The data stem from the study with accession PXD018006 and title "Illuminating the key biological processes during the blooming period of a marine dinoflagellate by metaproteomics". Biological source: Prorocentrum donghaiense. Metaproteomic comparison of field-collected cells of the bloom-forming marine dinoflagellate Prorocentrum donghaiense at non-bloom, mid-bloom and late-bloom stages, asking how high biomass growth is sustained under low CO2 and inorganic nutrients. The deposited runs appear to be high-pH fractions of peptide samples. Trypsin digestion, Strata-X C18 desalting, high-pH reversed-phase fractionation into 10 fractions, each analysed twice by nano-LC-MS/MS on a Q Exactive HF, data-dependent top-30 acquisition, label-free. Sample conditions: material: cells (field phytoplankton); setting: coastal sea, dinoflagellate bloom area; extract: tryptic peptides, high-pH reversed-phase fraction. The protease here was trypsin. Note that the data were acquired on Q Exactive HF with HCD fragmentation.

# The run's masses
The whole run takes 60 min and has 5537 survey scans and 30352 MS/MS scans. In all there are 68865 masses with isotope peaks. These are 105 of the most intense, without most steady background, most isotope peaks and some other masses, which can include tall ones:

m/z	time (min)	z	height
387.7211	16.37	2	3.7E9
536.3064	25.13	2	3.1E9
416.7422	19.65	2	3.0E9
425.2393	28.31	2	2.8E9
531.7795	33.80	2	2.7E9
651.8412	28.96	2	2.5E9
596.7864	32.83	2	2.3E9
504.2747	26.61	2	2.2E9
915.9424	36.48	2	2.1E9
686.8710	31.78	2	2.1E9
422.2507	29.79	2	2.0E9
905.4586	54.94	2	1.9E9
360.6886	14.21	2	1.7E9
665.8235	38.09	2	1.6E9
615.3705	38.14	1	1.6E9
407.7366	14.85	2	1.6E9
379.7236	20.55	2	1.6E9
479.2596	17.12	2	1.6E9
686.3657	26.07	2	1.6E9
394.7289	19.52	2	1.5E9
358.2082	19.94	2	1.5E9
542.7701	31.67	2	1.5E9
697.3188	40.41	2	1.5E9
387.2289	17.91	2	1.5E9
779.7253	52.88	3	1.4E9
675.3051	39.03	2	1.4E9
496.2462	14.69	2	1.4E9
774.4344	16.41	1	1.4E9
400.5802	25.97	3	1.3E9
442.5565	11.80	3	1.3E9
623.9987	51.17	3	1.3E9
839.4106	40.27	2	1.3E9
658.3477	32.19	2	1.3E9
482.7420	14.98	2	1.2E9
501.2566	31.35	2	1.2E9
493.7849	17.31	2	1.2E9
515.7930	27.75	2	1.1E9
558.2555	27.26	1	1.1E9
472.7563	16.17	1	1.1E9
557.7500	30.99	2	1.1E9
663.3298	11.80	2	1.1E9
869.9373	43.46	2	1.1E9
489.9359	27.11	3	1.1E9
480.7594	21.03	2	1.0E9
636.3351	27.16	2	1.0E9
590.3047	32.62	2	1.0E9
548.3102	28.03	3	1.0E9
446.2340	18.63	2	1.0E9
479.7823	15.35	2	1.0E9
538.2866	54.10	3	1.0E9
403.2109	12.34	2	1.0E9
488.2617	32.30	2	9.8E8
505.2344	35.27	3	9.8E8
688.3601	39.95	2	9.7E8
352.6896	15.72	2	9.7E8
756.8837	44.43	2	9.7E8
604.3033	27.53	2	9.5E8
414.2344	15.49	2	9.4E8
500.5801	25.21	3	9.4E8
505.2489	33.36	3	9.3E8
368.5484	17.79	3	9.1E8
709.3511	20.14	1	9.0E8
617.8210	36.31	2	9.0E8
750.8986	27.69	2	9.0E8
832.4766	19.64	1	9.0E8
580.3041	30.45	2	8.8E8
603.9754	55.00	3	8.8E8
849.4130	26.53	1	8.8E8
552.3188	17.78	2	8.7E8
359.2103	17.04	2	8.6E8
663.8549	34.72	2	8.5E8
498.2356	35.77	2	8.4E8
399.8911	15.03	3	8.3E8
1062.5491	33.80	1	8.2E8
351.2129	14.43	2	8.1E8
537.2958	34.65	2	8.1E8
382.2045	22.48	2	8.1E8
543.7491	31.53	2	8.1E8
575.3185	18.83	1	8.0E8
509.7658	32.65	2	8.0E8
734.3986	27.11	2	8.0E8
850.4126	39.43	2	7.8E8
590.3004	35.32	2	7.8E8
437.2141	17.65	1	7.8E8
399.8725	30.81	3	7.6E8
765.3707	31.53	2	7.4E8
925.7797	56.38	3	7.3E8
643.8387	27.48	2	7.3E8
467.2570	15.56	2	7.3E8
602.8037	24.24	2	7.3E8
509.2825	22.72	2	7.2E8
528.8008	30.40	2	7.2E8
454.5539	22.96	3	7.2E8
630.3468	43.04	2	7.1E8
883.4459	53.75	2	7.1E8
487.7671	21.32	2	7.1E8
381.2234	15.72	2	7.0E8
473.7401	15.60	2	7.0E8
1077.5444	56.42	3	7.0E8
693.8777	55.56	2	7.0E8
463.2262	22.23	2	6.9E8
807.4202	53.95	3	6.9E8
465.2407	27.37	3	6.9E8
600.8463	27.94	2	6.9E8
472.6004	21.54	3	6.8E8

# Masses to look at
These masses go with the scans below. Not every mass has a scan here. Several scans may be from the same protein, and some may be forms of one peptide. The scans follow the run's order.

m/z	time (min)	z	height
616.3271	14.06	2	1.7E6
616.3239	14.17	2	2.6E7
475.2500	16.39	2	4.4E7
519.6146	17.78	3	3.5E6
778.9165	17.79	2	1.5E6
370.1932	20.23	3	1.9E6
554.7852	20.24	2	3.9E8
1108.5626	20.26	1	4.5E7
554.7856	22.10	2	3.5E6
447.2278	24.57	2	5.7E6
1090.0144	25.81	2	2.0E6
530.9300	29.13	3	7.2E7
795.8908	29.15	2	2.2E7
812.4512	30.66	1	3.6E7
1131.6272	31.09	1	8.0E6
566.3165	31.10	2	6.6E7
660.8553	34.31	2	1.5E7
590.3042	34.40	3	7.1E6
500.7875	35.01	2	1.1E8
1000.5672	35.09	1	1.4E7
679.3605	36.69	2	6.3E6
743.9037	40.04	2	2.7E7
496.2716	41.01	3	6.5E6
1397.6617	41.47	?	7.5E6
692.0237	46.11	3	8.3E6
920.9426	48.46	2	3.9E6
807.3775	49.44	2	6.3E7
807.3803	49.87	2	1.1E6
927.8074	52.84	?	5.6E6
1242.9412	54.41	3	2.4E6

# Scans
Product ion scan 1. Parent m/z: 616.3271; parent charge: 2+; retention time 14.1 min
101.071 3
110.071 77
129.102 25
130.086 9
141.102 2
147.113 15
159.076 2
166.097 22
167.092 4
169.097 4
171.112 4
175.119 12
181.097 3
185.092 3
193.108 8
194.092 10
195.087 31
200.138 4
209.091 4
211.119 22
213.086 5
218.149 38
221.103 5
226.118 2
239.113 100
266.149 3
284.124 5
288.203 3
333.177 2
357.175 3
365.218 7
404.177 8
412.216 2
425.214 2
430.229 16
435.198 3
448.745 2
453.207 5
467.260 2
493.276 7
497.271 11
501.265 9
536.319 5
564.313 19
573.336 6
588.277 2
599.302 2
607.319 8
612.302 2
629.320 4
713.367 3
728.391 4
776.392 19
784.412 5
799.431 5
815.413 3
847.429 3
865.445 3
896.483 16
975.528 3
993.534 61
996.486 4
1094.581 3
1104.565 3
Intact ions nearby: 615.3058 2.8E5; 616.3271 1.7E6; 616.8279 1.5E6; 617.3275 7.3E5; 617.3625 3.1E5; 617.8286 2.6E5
Assignment: HTPPAVQAPDAK
Confidence: secure, 99%
Source protein: GMP reductase (PCOR1329_LOCUS67150, A0ABN9WGI8, Prorocentrum cordatum)
Peak labels: 239.11 (b2); 110.07 (imm H); 993.53 (y10); 218.15 (y2); 129.10 (y1-H2O); 211.12 (a2); 564.31 (int PPAVQA); 430.23 (y4); 896.48 (y9); 147.11 (y1); 497.27 (y10^2); 501.27 (y5); 130.09 (y1-NH3); 607.32 (precursor-H2O^2); 493.28 (int PPAVQ); 365.22 (int PPAV); 799.43 (y8); 284.12 (int APD); 221.10 (b2-H2O); 784.41 (b8-H2O); 213.09 (int PD); 728.39 (y7); 996.49 (b10-H2O); 629.32 (y6); 169.10 (int PA); 200.14 (y2-H2O); 171.11 (int AV); 266.15 (int PPA); 101.07 (imm Q); 1094.58 (y11); 975.53 (y10-H2O); 185.09 (int PD-CO); 713.37 (b7-H2O); 467.26 (int PAVQA); 448.75 (y9^2); 141.10 (int PA-CO); 333.18 (y3); 412.22 (y4-H2O); 612.30 (y6-NH3)

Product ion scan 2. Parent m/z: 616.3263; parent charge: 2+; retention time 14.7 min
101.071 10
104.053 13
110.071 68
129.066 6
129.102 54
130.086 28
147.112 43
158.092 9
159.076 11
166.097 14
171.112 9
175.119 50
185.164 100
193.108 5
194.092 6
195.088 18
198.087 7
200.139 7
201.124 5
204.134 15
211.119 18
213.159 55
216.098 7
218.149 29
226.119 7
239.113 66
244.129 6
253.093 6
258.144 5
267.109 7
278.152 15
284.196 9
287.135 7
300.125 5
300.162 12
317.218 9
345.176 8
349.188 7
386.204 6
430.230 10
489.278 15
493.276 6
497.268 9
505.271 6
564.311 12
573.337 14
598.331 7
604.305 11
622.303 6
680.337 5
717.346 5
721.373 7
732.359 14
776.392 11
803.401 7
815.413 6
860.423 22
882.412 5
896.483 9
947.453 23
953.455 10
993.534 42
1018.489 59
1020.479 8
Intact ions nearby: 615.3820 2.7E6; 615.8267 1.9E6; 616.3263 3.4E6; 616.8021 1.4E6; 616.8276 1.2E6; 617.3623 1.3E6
Same precursor as scan 1. Recurring here: scan 1's b2, y1, y2, y4, y9, y10 and y10^2.
Assignment: HTPPAVQAPDAK
Confidence: probable, 90%
Source protein: GMP reductase (PCOR1329_LOCUS67150, A0ABN9WGI8, Prorocentrum cordatum)
Peak labels: 110.07 (imm H); 239.11 (b2); 129.10 (y1-H2O); 147.11 (y1); 993.53 (y10); 218.15 (y2); 130.09 (y1-NH3); 211.12 (a2); 564.31 (int PPAVQA); 430.23 (y4); 101.07 (imm Q); 896.48 (y9); 497.27 (y10^2); 200.14 (y2-H2O); 493.28 (int PPAVQ); 201.12 (y2-NH3)

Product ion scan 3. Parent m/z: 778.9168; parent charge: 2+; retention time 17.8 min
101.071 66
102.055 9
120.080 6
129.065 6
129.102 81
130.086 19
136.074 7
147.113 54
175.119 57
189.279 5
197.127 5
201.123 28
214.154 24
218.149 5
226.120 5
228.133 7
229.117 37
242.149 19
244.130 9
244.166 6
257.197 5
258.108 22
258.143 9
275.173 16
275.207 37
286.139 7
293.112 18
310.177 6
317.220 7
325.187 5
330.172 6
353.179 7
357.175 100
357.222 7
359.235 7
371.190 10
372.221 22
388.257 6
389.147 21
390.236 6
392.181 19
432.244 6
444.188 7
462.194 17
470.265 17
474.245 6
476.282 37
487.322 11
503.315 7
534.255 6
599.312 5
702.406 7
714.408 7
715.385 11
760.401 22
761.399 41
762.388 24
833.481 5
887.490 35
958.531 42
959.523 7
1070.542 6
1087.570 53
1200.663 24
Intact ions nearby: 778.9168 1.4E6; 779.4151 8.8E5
Assignment: VEQIEAGQAQIDKK
Confidence: secure, 99%
Source protein: Uncharacterized protein (PCOR1329_LOCUS1608, A0ABN9PD86, Prorocentrum cordatum)
Peak labels: 357.18 (b3); 129.10 (y1-H2O); 101.07 (imm Q); 147.11 (y1); 1087.57 (y10); 958.53 (y9); 229.12 (b2); 275.21 (y2); 887.49 (y8); 201.12 (a2); 214.15 (int QI-CO); 1200.66 (y11); 258.11 (int EQ); 372.22 (y3-H2O); 242.15 (int QI); 130.09 (y1-NH3); 470.27 (b4); 371.19 (int EQI); 244.13 (int DK); 102.06 (imm E); 503.32 (y4); 702.41 (y6); 353.18 (int EQI-H2O); 1070.54 (y10-NH3); 390.24 (y3); 129.07 (int AG); 257.20 (y2-H2O); 599.31 (b5)

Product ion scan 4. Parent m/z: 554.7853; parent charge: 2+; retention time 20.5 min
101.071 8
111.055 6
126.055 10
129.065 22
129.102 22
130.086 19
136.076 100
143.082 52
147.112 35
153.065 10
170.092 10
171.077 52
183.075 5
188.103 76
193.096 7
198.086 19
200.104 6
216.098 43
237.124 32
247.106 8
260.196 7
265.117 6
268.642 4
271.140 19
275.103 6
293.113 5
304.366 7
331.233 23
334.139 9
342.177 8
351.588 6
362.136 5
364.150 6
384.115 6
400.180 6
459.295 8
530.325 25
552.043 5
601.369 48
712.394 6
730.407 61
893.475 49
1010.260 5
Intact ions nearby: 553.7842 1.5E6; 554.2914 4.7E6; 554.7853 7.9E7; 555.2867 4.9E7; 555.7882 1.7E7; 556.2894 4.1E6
Assignment: NTYEAAQAIK
Confidence: secure, 99%
Source protein: 60S ribosomal protein L17 (PCOR1329_LOCUS51397, A0ABN9UT22, Prorocentrum cordatum)
Peak labels: 136.08 (imm Y); 188.10 (a2); 730.41 (y7); 143.08 (int AA); 893.48 (y8); 601.37 (y6); 216.10 (b2); 147.11 (y1); 237.12 (int TY-CO); 530.33 (y5); 331.23 (y3); 129.10 (y1-H2O); 130.09 (y1-NH3); 198.09 (b2-H2O); 271.14 (int AAQ); 247.11 (int TY-H2O); 101.07 (imm Q); 459.30 (y4); 342.18 (int AAQA); 260.20 (y2); 712.39 (y7-H2O); 364.15 (int YEA); 200.10 (int AQ); 265.12 (int TY); 275.10 (int YE-H2O); 400.18 (int EAAQ); 293.11 (int YE); 362.14 (b3-NH3)

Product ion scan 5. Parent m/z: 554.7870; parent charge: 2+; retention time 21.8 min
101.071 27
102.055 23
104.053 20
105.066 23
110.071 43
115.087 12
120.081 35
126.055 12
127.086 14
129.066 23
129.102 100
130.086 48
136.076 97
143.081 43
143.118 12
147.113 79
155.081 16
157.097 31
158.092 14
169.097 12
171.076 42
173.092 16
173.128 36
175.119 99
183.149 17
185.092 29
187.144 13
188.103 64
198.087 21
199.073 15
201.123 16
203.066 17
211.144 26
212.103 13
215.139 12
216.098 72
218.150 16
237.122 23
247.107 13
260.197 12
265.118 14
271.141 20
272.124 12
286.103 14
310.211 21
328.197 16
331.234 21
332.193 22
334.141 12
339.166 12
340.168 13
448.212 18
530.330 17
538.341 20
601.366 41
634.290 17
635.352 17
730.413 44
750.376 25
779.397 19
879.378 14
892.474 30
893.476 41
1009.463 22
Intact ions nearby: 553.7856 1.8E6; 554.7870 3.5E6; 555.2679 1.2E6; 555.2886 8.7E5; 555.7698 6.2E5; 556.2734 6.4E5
The same precursor as scan 4. Shared peaks include scan 4's b2, y1, y2, y3, y5, y6, y7 and y8.
Assignment: NTYEAAQAIK
Confidence: secure, 99%
Source protein: 60S ribosomal protein L17 (PCOR1329_LOCUS51397, A0ABN9UT22, Prorocentrum cordatum)
Peak labels: 129.10 (y1-H2O); 136.08 (imm Y); 147.11 (y1); 216.10 (b2); 188.10 (a2); 130.09 (y1-NH3); 730.41 (y7); 893.48 (y8); 601.37 (y6); 101.07 (imm Q); 102.06 (imm E); 198.09 (b2-H2O); 331.23 (y3); 271.14 (int AAQ); 530.33 (y5); 199.07 (b2-NH3); 260.20 (y2); 272.12 (int EAA)

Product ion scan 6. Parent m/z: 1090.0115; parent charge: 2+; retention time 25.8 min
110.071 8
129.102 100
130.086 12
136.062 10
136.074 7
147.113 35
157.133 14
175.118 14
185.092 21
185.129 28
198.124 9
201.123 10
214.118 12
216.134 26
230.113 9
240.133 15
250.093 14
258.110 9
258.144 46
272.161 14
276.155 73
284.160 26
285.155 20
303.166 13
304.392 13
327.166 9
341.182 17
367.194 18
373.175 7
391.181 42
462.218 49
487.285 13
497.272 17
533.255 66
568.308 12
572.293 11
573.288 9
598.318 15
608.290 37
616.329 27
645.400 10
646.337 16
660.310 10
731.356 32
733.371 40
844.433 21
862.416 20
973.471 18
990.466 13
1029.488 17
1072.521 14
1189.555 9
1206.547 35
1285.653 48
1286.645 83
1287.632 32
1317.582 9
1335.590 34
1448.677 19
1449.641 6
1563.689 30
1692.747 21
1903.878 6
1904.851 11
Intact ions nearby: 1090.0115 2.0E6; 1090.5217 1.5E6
Assignment: LASSKQ[Deamidated]DLEDTQESLAADEK
Confidence: secure, 99%
Source protein: Uncharacterized protein (PCOR1329_LOCUS1608, A0ABN9PD86, Prorocentrum cordatum)
Peak labels: 129.10 (y1-H2O); 276.16 (y2); 533.26 (y5); 462.22 (y4); 258.14 (y2-H2O); 391.18 (y3); 733.37 (y7); 1206.55 (y11); 147.11 (y1); 1335.59 (y12); 731.36 (b7); 1563.69 (y14); 185.13 (b2); 616.33 (b6); 216.13 (int SK); 844.43 (b8); 1692.75 (y15); 862.42 (y8); 285.16 (int SSK-H2O); 1448.68 (y13); 973.47 (b9); 341.18 (b4-H2O); 646.34 (y6); 598.32 (b6-H2O); 157.13 (a2); 272.16 (b3); 487.29 (b5); 303.17 (int SSK); 990.47 (y9); 130.09 (y1-NH3); 201.12 (int SL); 1317.58 (y12-H2O); 198.12 (int SK-H2O); 230.11 (int TQ); 1189.56 (b11); 258.11 (int QE); 373.18 (y3-H2O); 1903.88 (b18)

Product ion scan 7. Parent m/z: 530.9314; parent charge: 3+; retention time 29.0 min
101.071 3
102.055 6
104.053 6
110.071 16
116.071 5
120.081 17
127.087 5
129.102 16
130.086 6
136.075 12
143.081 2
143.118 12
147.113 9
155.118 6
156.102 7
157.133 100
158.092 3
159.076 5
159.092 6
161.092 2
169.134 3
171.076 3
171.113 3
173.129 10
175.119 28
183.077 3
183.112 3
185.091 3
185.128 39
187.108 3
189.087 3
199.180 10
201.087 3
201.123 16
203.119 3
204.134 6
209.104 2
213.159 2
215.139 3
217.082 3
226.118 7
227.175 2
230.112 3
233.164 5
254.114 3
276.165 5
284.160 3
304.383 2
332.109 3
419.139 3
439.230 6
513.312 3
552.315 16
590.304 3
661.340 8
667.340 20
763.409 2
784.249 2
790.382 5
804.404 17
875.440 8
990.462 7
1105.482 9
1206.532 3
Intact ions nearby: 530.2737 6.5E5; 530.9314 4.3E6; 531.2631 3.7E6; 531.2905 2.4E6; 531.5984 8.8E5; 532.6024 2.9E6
Assignment: AILSTDDAHDLYTR
Confidence: secure, 99%
Source protein: Uncharacterized protein (PCOR1329_LOCUS1608, A0ABN9PD86, Prorocentrum cordatum)
Peak labels: 157.13 (a2); 185.13 (b2); 175.12 (y1); 667.34 (y5); 804.40 (y6); 552.32 (y4); 201.12 (int LS); 110.07 (imm H); 136.08 (imm Y); 199.18 (int IL-CO); 173.13 (int LS-CO); 1105.48 (y9); 875.44 (y7); 990.46 (y8); 439.23 (y3); 276.17 (y2); 158.09 (y1-NH3); 189.09 (int ST); 1206.53 (y10); 419.14 (int STDD); 217.08 (int TD); 171.08 (int ST-H2O); 332.11 (int TDD); 183.11 (int LS-H2O); 209.10 (int AH); 161.09 (int ST-CO); 227.18 (int IL)

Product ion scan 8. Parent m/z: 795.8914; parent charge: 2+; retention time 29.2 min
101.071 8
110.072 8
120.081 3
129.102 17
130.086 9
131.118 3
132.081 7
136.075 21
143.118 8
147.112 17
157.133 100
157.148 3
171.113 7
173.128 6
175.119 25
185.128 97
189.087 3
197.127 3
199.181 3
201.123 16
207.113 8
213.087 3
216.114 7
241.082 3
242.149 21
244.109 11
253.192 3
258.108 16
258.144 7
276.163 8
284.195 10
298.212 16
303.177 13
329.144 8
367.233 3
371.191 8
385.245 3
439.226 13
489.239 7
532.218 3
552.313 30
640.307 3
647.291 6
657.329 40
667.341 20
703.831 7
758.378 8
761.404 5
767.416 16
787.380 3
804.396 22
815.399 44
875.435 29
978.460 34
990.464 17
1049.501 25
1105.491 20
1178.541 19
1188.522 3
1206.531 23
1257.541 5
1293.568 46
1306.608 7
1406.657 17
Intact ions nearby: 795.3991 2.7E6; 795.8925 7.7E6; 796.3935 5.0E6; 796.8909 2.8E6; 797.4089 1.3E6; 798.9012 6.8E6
Same neutral mass as scan 7, in a different charge state and at about the same time. Shared peaks include scan 7's y3, y4, y5, y6, y7, y8, y9 and y10.
Assignment: AILSTDDAHDLYTR
Confidence: secure, 99%
Source protein: Uncharacterized protein (PCOR1329_LOCUS1608, A0ABN9PD86, Prorocentrum cordatum)
Peak labels: 157.13 (a2); 185.13 (b2); 1293.57 (y11); 552.31 (y4); 875.44 (y7); 175.12 (y1); 1206.53 (y10); 804.40 (y6); 136.08 (imm Y); 1105.49 (y9); 667.34 (y5); 990.46 (y8); 1406.66 (y12); 201.12 (int LS); 298.21 (b3); 439.23 (y3); 276.16 (y2); 110.07 (imm H); 703.83 (y12^2); 647.29 (y11^2); 173.13 (int LS-CO); 367.23 (b4-H2O); 787.38 (b8); 385.25 (b4); 1188.52 (y10-H2O); 189.09 (int ST)

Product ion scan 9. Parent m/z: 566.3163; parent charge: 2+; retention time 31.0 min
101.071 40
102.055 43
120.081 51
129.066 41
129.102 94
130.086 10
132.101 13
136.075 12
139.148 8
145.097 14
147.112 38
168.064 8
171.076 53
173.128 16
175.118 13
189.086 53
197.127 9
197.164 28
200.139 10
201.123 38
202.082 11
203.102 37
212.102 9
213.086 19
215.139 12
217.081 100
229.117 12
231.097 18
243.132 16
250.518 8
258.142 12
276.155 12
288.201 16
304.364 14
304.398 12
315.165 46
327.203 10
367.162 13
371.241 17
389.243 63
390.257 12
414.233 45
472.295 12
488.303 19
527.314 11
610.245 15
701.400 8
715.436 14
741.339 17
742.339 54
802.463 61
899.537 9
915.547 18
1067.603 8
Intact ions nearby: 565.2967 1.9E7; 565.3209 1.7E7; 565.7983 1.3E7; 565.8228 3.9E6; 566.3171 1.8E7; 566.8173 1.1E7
Assignment: TDISNLVLEK
Confidence: secure, 98%
Source protein: Bestrophin homolog (PCOR1329_LOCUS55553, A0ABN9V816, Prorocentrum cordatum)
Peak labels: 217.08 (b2); 129.10 (y1-H2O); 389.24 (y3); 802.46 (y7); 189.09 (a2); 315.17 (int ISN); 414.23 (int SNLV); 102.06 (imm E); 147.11 (y1); 488.30 (y4); 915.55 (y8); 715.44 (y6); 276.16 (y2); 258.14 (y2-H2O); 130.09 (y1-NH3); 327.20 (int NLV)

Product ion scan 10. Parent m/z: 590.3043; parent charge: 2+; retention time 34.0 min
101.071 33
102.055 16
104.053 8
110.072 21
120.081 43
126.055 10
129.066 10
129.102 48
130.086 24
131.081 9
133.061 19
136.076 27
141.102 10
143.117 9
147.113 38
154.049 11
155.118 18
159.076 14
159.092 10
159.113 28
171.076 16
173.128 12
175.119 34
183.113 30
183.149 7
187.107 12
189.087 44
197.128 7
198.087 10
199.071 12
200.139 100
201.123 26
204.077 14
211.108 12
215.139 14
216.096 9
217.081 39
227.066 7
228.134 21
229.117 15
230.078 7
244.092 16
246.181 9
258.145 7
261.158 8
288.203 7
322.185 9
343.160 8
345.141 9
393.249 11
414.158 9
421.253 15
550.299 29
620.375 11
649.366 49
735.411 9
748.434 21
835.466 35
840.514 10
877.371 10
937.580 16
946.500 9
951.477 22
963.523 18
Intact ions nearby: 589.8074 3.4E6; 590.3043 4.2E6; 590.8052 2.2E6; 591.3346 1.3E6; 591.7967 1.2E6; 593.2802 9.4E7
Assignment: NLDTDNLFVK at M+1
Confidence: secure, 99%
Source protein: 60S ribosomal protein L17 (PCOR1329_LOCUS51397, A0ABN9UT22, Prorocentrum cordatum)
Peak labels: 200.14 (a2); 129.10 (y1-H2O); 120.08 (imm F); 147.11 (y1); 130.09 (y1-NH3); 951.48 (y8); 228.13 (b2); 211.11 (b2-NH3); 620.38 (y5); 393.25 (y3); 246.18 (y2); 343.16 (b3)

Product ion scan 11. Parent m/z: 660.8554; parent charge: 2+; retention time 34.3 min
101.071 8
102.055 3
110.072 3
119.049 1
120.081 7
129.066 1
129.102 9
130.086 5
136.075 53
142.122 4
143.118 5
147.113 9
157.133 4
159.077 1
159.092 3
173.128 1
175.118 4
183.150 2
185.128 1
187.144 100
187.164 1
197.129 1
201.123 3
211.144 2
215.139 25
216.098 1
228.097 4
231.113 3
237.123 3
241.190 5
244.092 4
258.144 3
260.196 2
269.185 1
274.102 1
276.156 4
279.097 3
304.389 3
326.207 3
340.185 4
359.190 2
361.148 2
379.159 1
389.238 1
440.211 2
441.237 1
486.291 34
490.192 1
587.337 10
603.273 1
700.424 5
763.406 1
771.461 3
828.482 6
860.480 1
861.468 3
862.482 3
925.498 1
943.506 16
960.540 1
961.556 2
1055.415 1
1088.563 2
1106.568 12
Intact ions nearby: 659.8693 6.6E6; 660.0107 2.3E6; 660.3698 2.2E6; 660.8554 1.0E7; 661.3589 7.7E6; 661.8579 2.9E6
Assignment: TIYN[Deamidated]GALTPLEK
Confidence: secure, 99%
Source protein: Uncharacterized protein (PCOR1329_LOCUS85276, A0ABN9YEX1, Prorocentrum cordatum)
Peak labels: 187.14 (a2); 136.08 (imm Y); 486.29 (y4); 215.14 (b2); 943.51 (y9); 1106.57 (y10); 587.34 (y5); 147.11 (y1); 129.10 (y1-H2O); 101.07 (int GA-CO); 828.48 (y8); 130.09 (y1-NH3); 700.42 (y6); 276.16 (y2); 244.09 (int N[Deamidated]GA); 157.13 (int AL-CO); 340.19 (int PLE); 258.14 (y2-H2O); 279.10 (int YN[Deamidated]); 102.06 (imm E); 771.46 (y7); 211.14 (int PL); 183.15 (int PL-CO); 1088.56 (y10-H2O); 603.27 (b6-H2O); 185.13 (int AL); 389.24 (y3); 925.50 (y9-H2O); 441.24 (int TPLE); 129.07 (int GA); 197.13 (b2-H2O)

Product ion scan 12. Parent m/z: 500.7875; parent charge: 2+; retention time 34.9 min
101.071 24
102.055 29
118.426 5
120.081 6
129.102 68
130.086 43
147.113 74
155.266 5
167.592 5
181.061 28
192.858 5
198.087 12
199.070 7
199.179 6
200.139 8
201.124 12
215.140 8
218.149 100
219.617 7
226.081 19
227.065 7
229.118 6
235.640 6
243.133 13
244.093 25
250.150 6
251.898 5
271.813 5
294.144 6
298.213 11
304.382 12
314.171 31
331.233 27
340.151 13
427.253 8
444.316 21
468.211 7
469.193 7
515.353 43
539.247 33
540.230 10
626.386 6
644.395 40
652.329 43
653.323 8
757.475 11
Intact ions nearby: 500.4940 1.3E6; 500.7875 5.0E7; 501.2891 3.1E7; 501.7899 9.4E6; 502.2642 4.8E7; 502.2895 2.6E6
Assignment: QDLEALIAK
Confidence: secure, 99%
Source protein: Uncharacterized protein (PCOR1329_LOCUS1608, A0ABN9PD86, Prorocentrum cordatum)
Peak labels: 218.15 (y2); 147.11 (y1); 129.10 (y1-H2O); 130.09 (y1-NH3); 515.35 (y5); 652.33 (b6-H2O); 644.40 (y6); 539.25 (b5-H2O); 314.17 (int LEA); 102.06 (imm E); 331.23 (y3); 244.09 (b2); 101.07 (a1); 444.32 (y4); 226.08 (b2-H2O); 340.15 (b3-NH3); 243.13 (int LE); 201.12 (y2-NH3); 757.48 (y7); 298.21 (int ALI); 540.23 (b5-NH3); 200.14 (y2-H2O); 215.14 (int LE-CO); 427.25 (int LEAL); 468.21 (b4-H2O); 469.19 (b4-NH3); 227.07 (b2-NH3); 626.39 (y6-H2O); 229.12 (int DL)

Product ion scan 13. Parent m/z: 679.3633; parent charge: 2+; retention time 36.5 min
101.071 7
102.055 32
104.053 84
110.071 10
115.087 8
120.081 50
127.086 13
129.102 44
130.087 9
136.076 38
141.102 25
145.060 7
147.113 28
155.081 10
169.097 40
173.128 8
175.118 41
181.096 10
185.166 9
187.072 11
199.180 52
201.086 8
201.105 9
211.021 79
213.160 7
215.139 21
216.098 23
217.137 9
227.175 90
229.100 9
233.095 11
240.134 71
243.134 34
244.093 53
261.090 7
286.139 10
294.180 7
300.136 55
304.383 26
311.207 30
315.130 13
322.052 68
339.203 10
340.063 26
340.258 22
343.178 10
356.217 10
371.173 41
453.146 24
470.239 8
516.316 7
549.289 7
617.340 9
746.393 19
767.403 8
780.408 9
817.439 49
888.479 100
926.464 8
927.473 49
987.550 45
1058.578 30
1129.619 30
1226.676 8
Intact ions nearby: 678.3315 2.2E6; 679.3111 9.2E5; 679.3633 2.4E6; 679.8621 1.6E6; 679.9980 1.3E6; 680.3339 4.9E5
Assignment: MPAAVAATEEVIR
Confidence: secure, 99%
Source protein: Uncharacterized protein (PCOR1329_LOCUS78043, A0ABN9XRQ9, Prorocentrum cordatum)
Peak labels: 888.48 (y8); 104.05 (imm M); 240.13 (int PAA); 300.14 (b3); 817.44 (y7); 987.55 (y9); 371.17 (b4); 175.12 (y1); 102.06 (imm E); 1058.58 (y10); 1129.62 (y11); 746.39 (y6); 339.20 (int PAAV); 343.18 (a4); 229.10 (b2); 201.11 (a2); 1226.68 (y12); 470.24 (b5); 516.32 (y4)

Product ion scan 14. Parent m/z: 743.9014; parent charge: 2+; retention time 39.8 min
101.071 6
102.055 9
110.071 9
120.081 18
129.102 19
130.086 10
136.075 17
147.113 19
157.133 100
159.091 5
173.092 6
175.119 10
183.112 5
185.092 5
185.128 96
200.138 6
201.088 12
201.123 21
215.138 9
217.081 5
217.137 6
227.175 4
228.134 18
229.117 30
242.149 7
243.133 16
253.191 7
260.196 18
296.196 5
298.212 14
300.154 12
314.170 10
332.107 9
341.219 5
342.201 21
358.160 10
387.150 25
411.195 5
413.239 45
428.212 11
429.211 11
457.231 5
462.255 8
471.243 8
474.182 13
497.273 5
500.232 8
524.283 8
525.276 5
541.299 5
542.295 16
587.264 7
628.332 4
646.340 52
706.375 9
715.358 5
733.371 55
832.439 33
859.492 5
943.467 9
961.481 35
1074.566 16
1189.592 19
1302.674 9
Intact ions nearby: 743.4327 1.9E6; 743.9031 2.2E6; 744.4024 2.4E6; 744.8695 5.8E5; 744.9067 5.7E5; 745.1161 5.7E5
Assignment: AILDIEVSPSSDIK
Confidence: uncertain, 50%
Not ruled out: ALLDIEVSPSSDIK (uncertain, 50%)
Leucine and isoleucine cannot be told apart here.
Source protein: 40S ribosomal protein S7 (PCOR1329_LOCUS71120, A0ABN9WW29, Prorocentrum cordatum)
Peak labels, assuming the first: 157.13 (a2); 185.13 (b2); 733.37 (y7); 646.34 (y6); 413.24 (b4); 961.48 (y9); 832.44 (y8); 229.12 (int LD); 387.15 (int PSSD); 201.12 (int LD-CO); 342.20 (int ILD); 147.11 (y1); 129.10 (y1-H2O); 1189.59 (y11); 260.20 (y2); 1074.57 (y10); 243.13 (int IE); 298.21 (b3); 358.16 (int DIE); 130.09 (y1-NH3); 943.47 (y9-H2O); 1302.67 (y12); 215.14 (int IE-CO); 102.06 (imm E); 500.23 (int PSSDI); 462.26 (y4); 471.24 (int LDIE); 185.09 (int SP); 457.23 (int DIEV); 715.36 (y7-H2O); 227.18 (int IL); 628.33 (y6-H2O)

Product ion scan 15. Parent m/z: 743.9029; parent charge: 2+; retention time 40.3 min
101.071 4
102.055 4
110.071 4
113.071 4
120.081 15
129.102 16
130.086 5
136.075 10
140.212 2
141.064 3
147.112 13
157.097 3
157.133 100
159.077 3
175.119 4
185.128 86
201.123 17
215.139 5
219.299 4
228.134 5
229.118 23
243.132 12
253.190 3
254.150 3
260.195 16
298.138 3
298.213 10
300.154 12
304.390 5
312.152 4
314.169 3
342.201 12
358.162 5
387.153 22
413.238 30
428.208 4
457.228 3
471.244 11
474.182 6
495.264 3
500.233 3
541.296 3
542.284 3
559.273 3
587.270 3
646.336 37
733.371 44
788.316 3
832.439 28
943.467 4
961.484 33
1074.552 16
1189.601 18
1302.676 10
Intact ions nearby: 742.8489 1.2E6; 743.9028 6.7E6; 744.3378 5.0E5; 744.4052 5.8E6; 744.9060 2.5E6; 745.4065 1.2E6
Assignment: AILDIEVSPSSDIK
Confidence: uncertain, 50%
Not ruled out: ALLDIEVSPSSDIK (uncertain, 50%)
Leucine and isoleucine cannot be told apart here.
Source protein: 40S ribosomal protein S7 (PCOR1329_LOCUS71120, A0ABN9WW29, Prorocentrum cordatum)
Peak labels, assuming the first: 157.13 (a2); 185.13 (b2); 733.37 (y7); 646.34 (y6); 961.48 (y9); 413.24 (b4); 832.44 (y8); 229.12 (int LD); 387.15 (int PSSD); 1189.60 (y11); 201.12 (int LD-CO); 1074.55 (y10); 129.10 (y1-H2O); 260.20 (y2); 147.11 (y1); 243.13 (int IE); 342.20 (int ILD); 471.24 (int LDIE); 298.21 (b3); 1302.68 (y12); 215.14 (int IE-CO); 130.09 (y1-NH3); 358.16 (int DIE); 943.47 (y9-H2O); 102.06 (imm E); 500.23 (int PSSDI); 457.23 (int DIEV)

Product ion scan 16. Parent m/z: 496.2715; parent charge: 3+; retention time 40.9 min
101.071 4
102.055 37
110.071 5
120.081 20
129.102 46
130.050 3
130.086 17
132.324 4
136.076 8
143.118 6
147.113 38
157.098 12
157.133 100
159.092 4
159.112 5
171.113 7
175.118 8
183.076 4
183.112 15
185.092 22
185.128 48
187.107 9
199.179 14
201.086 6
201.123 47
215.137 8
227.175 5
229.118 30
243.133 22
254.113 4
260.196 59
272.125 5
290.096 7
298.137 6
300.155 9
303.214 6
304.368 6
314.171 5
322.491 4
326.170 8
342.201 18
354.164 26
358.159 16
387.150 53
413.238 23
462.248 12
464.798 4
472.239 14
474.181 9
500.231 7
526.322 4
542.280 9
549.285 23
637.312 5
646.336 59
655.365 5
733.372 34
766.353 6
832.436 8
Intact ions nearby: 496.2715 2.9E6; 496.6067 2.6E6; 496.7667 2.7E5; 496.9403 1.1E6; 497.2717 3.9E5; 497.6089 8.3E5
Assignment: AILDIEVSPSSDIK
Confidence: uncertain, 50%
Not ruled out: ALLDIEVSPSSDIK (uncertain, 50%)
Leucine and isoleucine cannot be told apart here.
Source protein: 40S ribosomal protein S7 (PCOR1329_LOCUS71120, A0ABN9WW29, Prorocentrum cordatum)
Peak labels, assuming the first: 157.13 (a2); 646.34 (y6); 260.20 (y2); 387.15 (int PSSD); 185.13 (b2); 201.12 (int LD-CO); 129.10 (y1-H2O); 147.11 (y1); 102.06 (imm E); 733.37 (y7); 229.12 (int LD); 413.24 (b4); 549.29 (y5); 243.13 (int IE); 185.09 (int SP); 342.20 (int ILD); 130.09 (y1-NH3); 358.16 (int DIE); 199.18 (int IL-CO); 472.24 (y9-H2O^2); 157.10 (int SP-CO); 462.25 (y4); 187.11 (int VS); 832.44 (y8); 215.14 (int IE-CO); 290.10 (int SSD); 500.23 (int PSSDI); 227.18 (int IL); 655.37 (b6); 272.13 (int SPS); 159.11 (int VS-CO); 526.32 (b5); 254.11 (int SPS-H2O)

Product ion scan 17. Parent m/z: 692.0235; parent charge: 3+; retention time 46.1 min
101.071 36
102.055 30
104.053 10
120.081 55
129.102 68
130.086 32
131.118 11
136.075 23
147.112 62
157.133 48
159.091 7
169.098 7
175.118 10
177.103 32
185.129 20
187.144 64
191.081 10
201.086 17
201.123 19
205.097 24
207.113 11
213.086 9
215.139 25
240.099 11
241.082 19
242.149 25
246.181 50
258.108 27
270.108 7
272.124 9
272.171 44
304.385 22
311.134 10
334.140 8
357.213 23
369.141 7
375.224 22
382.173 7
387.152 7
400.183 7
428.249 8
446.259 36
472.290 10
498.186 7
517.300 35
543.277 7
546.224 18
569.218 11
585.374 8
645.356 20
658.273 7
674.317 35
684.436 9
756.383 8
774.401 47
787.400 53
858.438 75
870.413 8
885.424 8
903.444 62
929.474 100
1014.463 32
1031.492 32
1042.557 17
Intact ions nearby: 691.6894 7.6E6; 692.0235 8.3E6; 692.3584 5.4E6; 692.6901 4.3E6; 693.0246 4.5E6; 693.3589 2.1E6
Assignment: KAIDDMLAALQEQ[Deamidated]QAAEVK at M+1
Confidence: probable, 90%
Source protein: Uncharacterized protein (PCOR1329_LOCUS1608, A0ABN9PD86, Prorocentrum cordatum)
Peak labels: 929.47 (b9); 858.44 (b8); 129.10 (y1-H2O); 903.44 (y8); 147.11 (y1); 787.40 (b7); 246.18 (y2); 157.13 (int AI-CO); 774.40 (y7); 446.26 (y4); 101.07 (imm Q); 674.32 (b6); 517.30 (y5); 1031.49 (y9); 130.09 (y1-NH3); 1014.46 (y9-NH3); 102.06 (imm E); 258.11 (int QE); 242.15 (int LQ); 357.21 (y3-H2O); 375.22 (y3); 185.13 (int AI); 645.36 (y6); 201.09 (int AE); 1042.56 (b10); 240.10 (int QE-H2O); 104.05 (imm M); 272.12 (int AAE); 885.42 (y8-H2O); 428.25 (b4); 756.38 (y7-H2O); 543.28 (b5); 369.14 (int QEQ[Deamidated]-H2O); 387.15 (int QEQ[Deamidated]); 400.18 (int Q[Deamidated]QAA)

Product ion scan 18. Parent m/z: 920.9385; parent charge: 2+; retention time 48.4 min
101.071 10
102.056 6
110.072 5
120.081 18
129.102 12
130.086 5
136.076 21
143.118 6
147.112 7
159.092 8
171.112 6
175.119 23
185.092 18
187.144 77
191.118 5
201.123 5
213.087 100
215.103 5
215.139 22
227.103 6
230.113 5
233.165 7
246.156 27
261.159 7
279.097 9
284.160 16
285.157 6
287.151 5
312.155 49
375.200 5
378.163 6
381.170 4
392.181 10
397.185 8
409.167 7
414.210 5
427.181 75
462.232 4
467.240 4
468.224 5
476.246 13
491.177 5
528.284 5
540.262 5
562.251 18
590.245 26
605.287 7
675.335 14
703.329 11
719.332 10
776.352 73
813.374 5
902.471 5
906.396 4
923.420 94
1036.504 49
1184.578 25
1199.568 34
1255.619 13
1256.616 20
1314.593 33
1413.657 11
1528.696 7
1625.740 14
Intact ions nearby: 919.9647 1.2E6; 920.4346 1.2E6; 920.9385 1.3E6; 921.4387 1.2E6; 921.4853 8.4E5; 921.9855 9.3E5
Assignment: TLPDVDYLFGNETEAR at M+1
Confidence: secure, 99%
Source protein: Adenosine kinase (PCOR1329_LOCUS30854, A0ABN9SMF7, Prorocentrum cordatum)
Peak labels: 213.09 (int PD); 923.42 (y8); 187.14 (a2); 427.18 (int PDVD); 776.35 (y7); 312.16 (int PDV); 1036.50 (y9); 1199.57 (y10); 1314.59 (y11); 246.16 (y2); 590.25 (int PDVDY); 175.12 (y1); 215.14 (b2); 136.08 (imm Y); 185.09 (int PD-CO); 120.08 (imm F); 1625.74 (y14); 476.25 (y4); 1413.66 (y12); 703.33 (int PDVDYL); 719.33 (y6); 392.18 (int DYL); 279.10 (int DY); 605.29 (y5); 1528.70 (y13); 261.16 (int LF); 233.17 (int LF-CO); 102.06 (imm E); 378.16 (int VDY); 813.37 (y14^2); 375.20 (y3); 215.10 (int DV); 906.40 (y8-NH3)

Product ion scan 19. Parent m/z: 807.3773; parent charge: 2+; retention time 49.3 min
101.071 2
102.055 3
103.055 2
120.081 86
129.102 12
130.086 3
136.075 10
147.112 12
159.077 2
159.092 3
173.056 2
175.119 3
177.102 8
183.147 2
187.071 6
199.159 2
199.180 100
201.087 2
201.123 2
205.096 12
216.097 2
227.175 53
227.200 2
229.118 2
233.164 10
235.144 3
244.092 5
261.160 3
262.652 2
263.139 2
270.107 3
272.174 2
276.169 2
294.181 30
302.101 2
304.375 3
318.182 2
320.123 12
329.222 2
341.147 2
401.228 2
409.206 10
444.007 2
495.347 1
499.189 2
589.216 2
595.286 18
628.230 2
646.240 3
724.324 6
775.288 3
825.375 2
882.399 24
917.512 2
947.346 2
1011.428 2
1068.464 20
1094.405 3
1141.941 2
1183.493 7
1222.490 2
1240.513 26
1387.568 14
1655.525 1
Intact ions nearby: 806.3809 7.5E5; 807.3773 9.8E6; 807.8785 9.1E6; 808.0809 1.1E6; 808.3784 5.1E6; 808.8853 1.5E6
Assignment: no peptide assigned

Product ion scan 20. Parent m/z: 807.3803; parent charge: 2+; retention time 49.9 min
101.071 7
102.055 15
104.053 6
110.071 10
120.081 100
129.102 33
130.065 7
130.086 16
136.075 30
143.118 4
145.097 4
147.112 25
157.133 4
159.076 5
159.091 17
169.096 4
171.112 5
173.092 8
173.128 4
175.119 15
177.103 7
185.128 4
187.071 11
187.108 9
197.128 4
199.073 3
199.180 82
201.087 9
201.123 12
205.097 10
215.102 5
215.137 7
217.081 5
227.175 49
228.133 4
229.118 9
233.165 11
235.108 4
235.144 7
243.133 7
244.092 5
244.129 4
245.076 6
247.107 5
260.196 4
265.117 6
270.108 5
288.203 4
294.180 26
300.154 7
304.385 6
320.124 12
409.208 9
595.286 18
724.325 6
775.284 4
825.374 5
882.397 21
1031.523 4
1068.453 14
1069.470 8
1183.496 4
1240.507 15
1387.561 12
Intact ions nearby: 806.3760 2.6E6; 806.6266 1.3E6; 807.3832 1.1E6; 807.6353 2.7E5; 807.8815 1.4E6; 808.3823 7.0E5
Assignment: no confident match

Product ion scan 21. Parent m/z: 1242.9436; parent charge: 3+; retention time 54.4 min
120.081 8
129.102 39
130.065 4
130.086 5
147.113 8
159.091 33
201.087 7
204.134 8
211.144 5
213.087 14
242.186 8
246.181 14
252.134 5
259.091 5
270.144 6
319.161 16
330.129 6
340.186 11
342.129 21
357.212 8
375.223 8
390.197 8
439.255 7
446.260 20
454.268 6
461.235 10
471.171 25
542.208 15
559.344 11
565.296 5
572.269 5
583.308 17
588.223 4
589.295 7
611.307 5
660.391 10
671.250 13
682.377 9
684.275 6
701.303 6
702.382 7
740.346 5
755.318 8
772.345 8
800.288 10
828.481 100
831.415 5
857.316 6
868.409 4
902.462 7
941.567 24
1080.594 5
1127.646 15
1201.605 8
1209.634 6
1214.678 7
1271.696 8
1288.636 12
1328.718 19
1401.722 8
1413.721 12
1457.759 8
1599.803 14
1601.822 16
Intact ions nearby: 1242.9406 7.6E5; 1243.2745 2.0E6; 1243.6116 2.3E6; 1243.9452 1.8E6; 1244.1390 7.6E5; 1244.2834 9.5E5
Assignment: VK[Methyl]PVEVGD[Methyl]EVEGFWPDEEAEEGGTWLPATVAEVK
Confidence: outside chance, 10%
Not ruled out: VK[Methyl]PVE[Methyl]VGDEVEGFWPDEEAEEGGTWLPATVAEVK (outside chance, 5%); VK[Methyl]PVEVGDE[Methyl]VEGFWPDEEAEEGGTWLPATVAEVK (outside chance, 5%)
The fragments leave the site open.
Source protein: R3H domain-containing protein (PCOR1329_LOCUS48220, A0ABN9UFZ9, Prorocentrum cordatum), if the peptide is right
Peak labels, assuming the first: 129.10 (y1-H2O); 159.09 (imm W); 471.17 (int PDEE); 342.13 (int PDE); 446.26 (y4); 1328.72 (y13); 542.21 (int PDEEA); 1599.80 (b14); 246.18 (y2); 671.25 (int PDEEAE); 1413.72 (b13); 147.11 (y1); 120.08 (imm F); 1271.70 (y12); 357.21 (y3-H2O); 1457.76 (y14); 242.19 (b2); 375.22 (y3); 1214.68 (y11); 330.13 (int EEA); 270.14 (int PAT); 1209.63 (b11); 252.13 (int PAT-H2O); 611.31 (int PVEVGD[Methyl]); 1080.59 (b10); 130.09 (y1-NH3); 211.14 (b4-NH3^2)

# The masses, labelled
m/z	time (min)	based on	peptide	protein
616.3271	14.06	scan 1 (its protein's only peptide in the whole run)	HTPPAVQAPDAK	GMP reductase (A0ABN9WGI8) (rests on one peptide)
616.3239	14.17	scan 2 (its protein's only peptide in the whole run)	HTPPAVQAPDAK	GMP reductase (A0ABN9WGI8) (rests on one peptide)
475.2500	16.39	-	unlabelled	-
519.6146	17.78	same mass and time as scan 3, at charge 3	VEQIEAGQAQIDKK	Uncharacterized protein (A0ABN9PD86)
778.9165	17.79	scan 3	VEQIEAGQAQIDKK	Uncharacterized protein (A0ABN9PD86)
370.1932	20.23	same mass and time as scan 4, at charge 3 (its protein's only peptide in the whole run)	NTYEAAQAIK	60S ribosomal protein L17 (A0ABN9UT22) (rests on one peptide)
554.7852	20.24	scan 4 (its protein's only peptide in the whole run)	NTYEAAQAIK	60S ribosomal protein L17 (A0ABN9UT22) (rests on one peptide)
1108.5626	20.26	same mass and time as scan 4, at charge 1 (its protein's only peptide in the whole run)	NTYEAAQAIK	60S ribosomal protein L17 (A0ABN9UT22) (rests on one peptide)
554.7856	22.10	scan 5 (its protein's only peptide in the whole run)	NTYEAAQAIK	60S ribosomal protein L17 (A0ABN9UT22) (rests on one peptide)
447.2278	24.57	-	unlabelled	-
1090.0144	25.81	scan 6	LASSKQ[Deamidated]DLEDTQESLAADEK	Uncharacterized protein (A0ABN9PD86)
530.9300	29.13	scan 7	AILSTDDAHDLYTR	Uncharacterized protein (A0ABN9PD86)
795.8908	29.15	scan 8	AILSTDDAHDLYTR	Uncharacterized protein (A0ABN9PD86)
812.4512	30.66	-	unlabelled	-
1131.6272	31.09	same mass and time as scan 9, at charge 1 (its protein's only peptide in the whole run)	TDISNLVLEK	Bestrophin homolog (A0ABN9V816) (rests on one peptide)
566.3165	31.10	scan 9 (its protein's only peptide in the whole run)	TDISNLVLEK	Bestrophin homolog (A0ABN9V816) (rests on one peptide)
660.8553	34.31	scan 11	TIYN[Deamidated]GALTPLEK	Uncharacterized protein (A0ABN9YEX1)
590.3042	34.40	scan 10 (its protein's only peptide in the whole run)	NLDTDNLFVK at M+1	60S ribosomal protein L17 (A0ABN9UT22) (rests on one peptide)
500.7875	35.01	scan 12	QDLEALIAK	Uncharacterized protein (A0ABN9PD86)
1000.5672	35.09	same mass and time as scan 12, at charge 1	QDLEALIAK	Uncharacterized protein (A0ABN9PD86)
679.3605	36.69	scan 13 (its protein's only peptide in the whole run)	MPAAVAATEEVIR	Uncharacterized protein (A0ABN9XRQ9) (rests on one peptide)
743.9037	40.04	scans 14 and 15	AILDIEVSPSSDIK (I or L uncertain)	40S ribosomal protein S7 (A0ABN9WW29)
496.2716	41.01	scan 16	AILDIEVSPSSDIK (I or L uncertain)	40S ribosomal protein S7 (A0ABN9WW29)
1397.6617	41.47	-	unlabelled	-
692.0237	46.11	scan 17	KAIDDMLAALQEQ[Deamidated]QAAEVK at M+1	Uncharacterized protein (A0ABN9PD86)
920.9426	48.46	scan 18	TLPDVDYLFGNETEAR at M+1	Adenosine kinase (A0ABN9SMF7)
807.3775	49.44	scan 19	unlabelled	-
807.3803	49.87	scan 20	unlabelled	-
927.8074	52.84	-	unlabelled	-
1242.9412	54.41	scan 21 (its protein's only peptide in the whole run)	VK[Methyl]PVEVGD[Methyl]EVEGFWPDEEAEEGGTWLPATVAEVK (only a guess)	R3H domain-containing protein (A0ABN9UFZ9), if the peptide is right (rests on one peptide)

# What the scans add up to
- Scans 3, 6, 7, 8, 12 and 17: 5 peptides of Uncharacterized protein (PCOR1329_LOCUS1608, A0ABN9PD86, Prorocentrum cordatum). These scans cover residues 33-46, 102-120, 144-152, 681-694 and 705-724 of its 1106 residues.
- Scans 4, 5 and 10: 2 peptides of 60S ribosomal protein L17 (PCOR1329_LOCUS51397, A0ABN9UT22, Prorocentrum cordatum). These scans cover residues 50-59 and 128-137 of its 373 residues.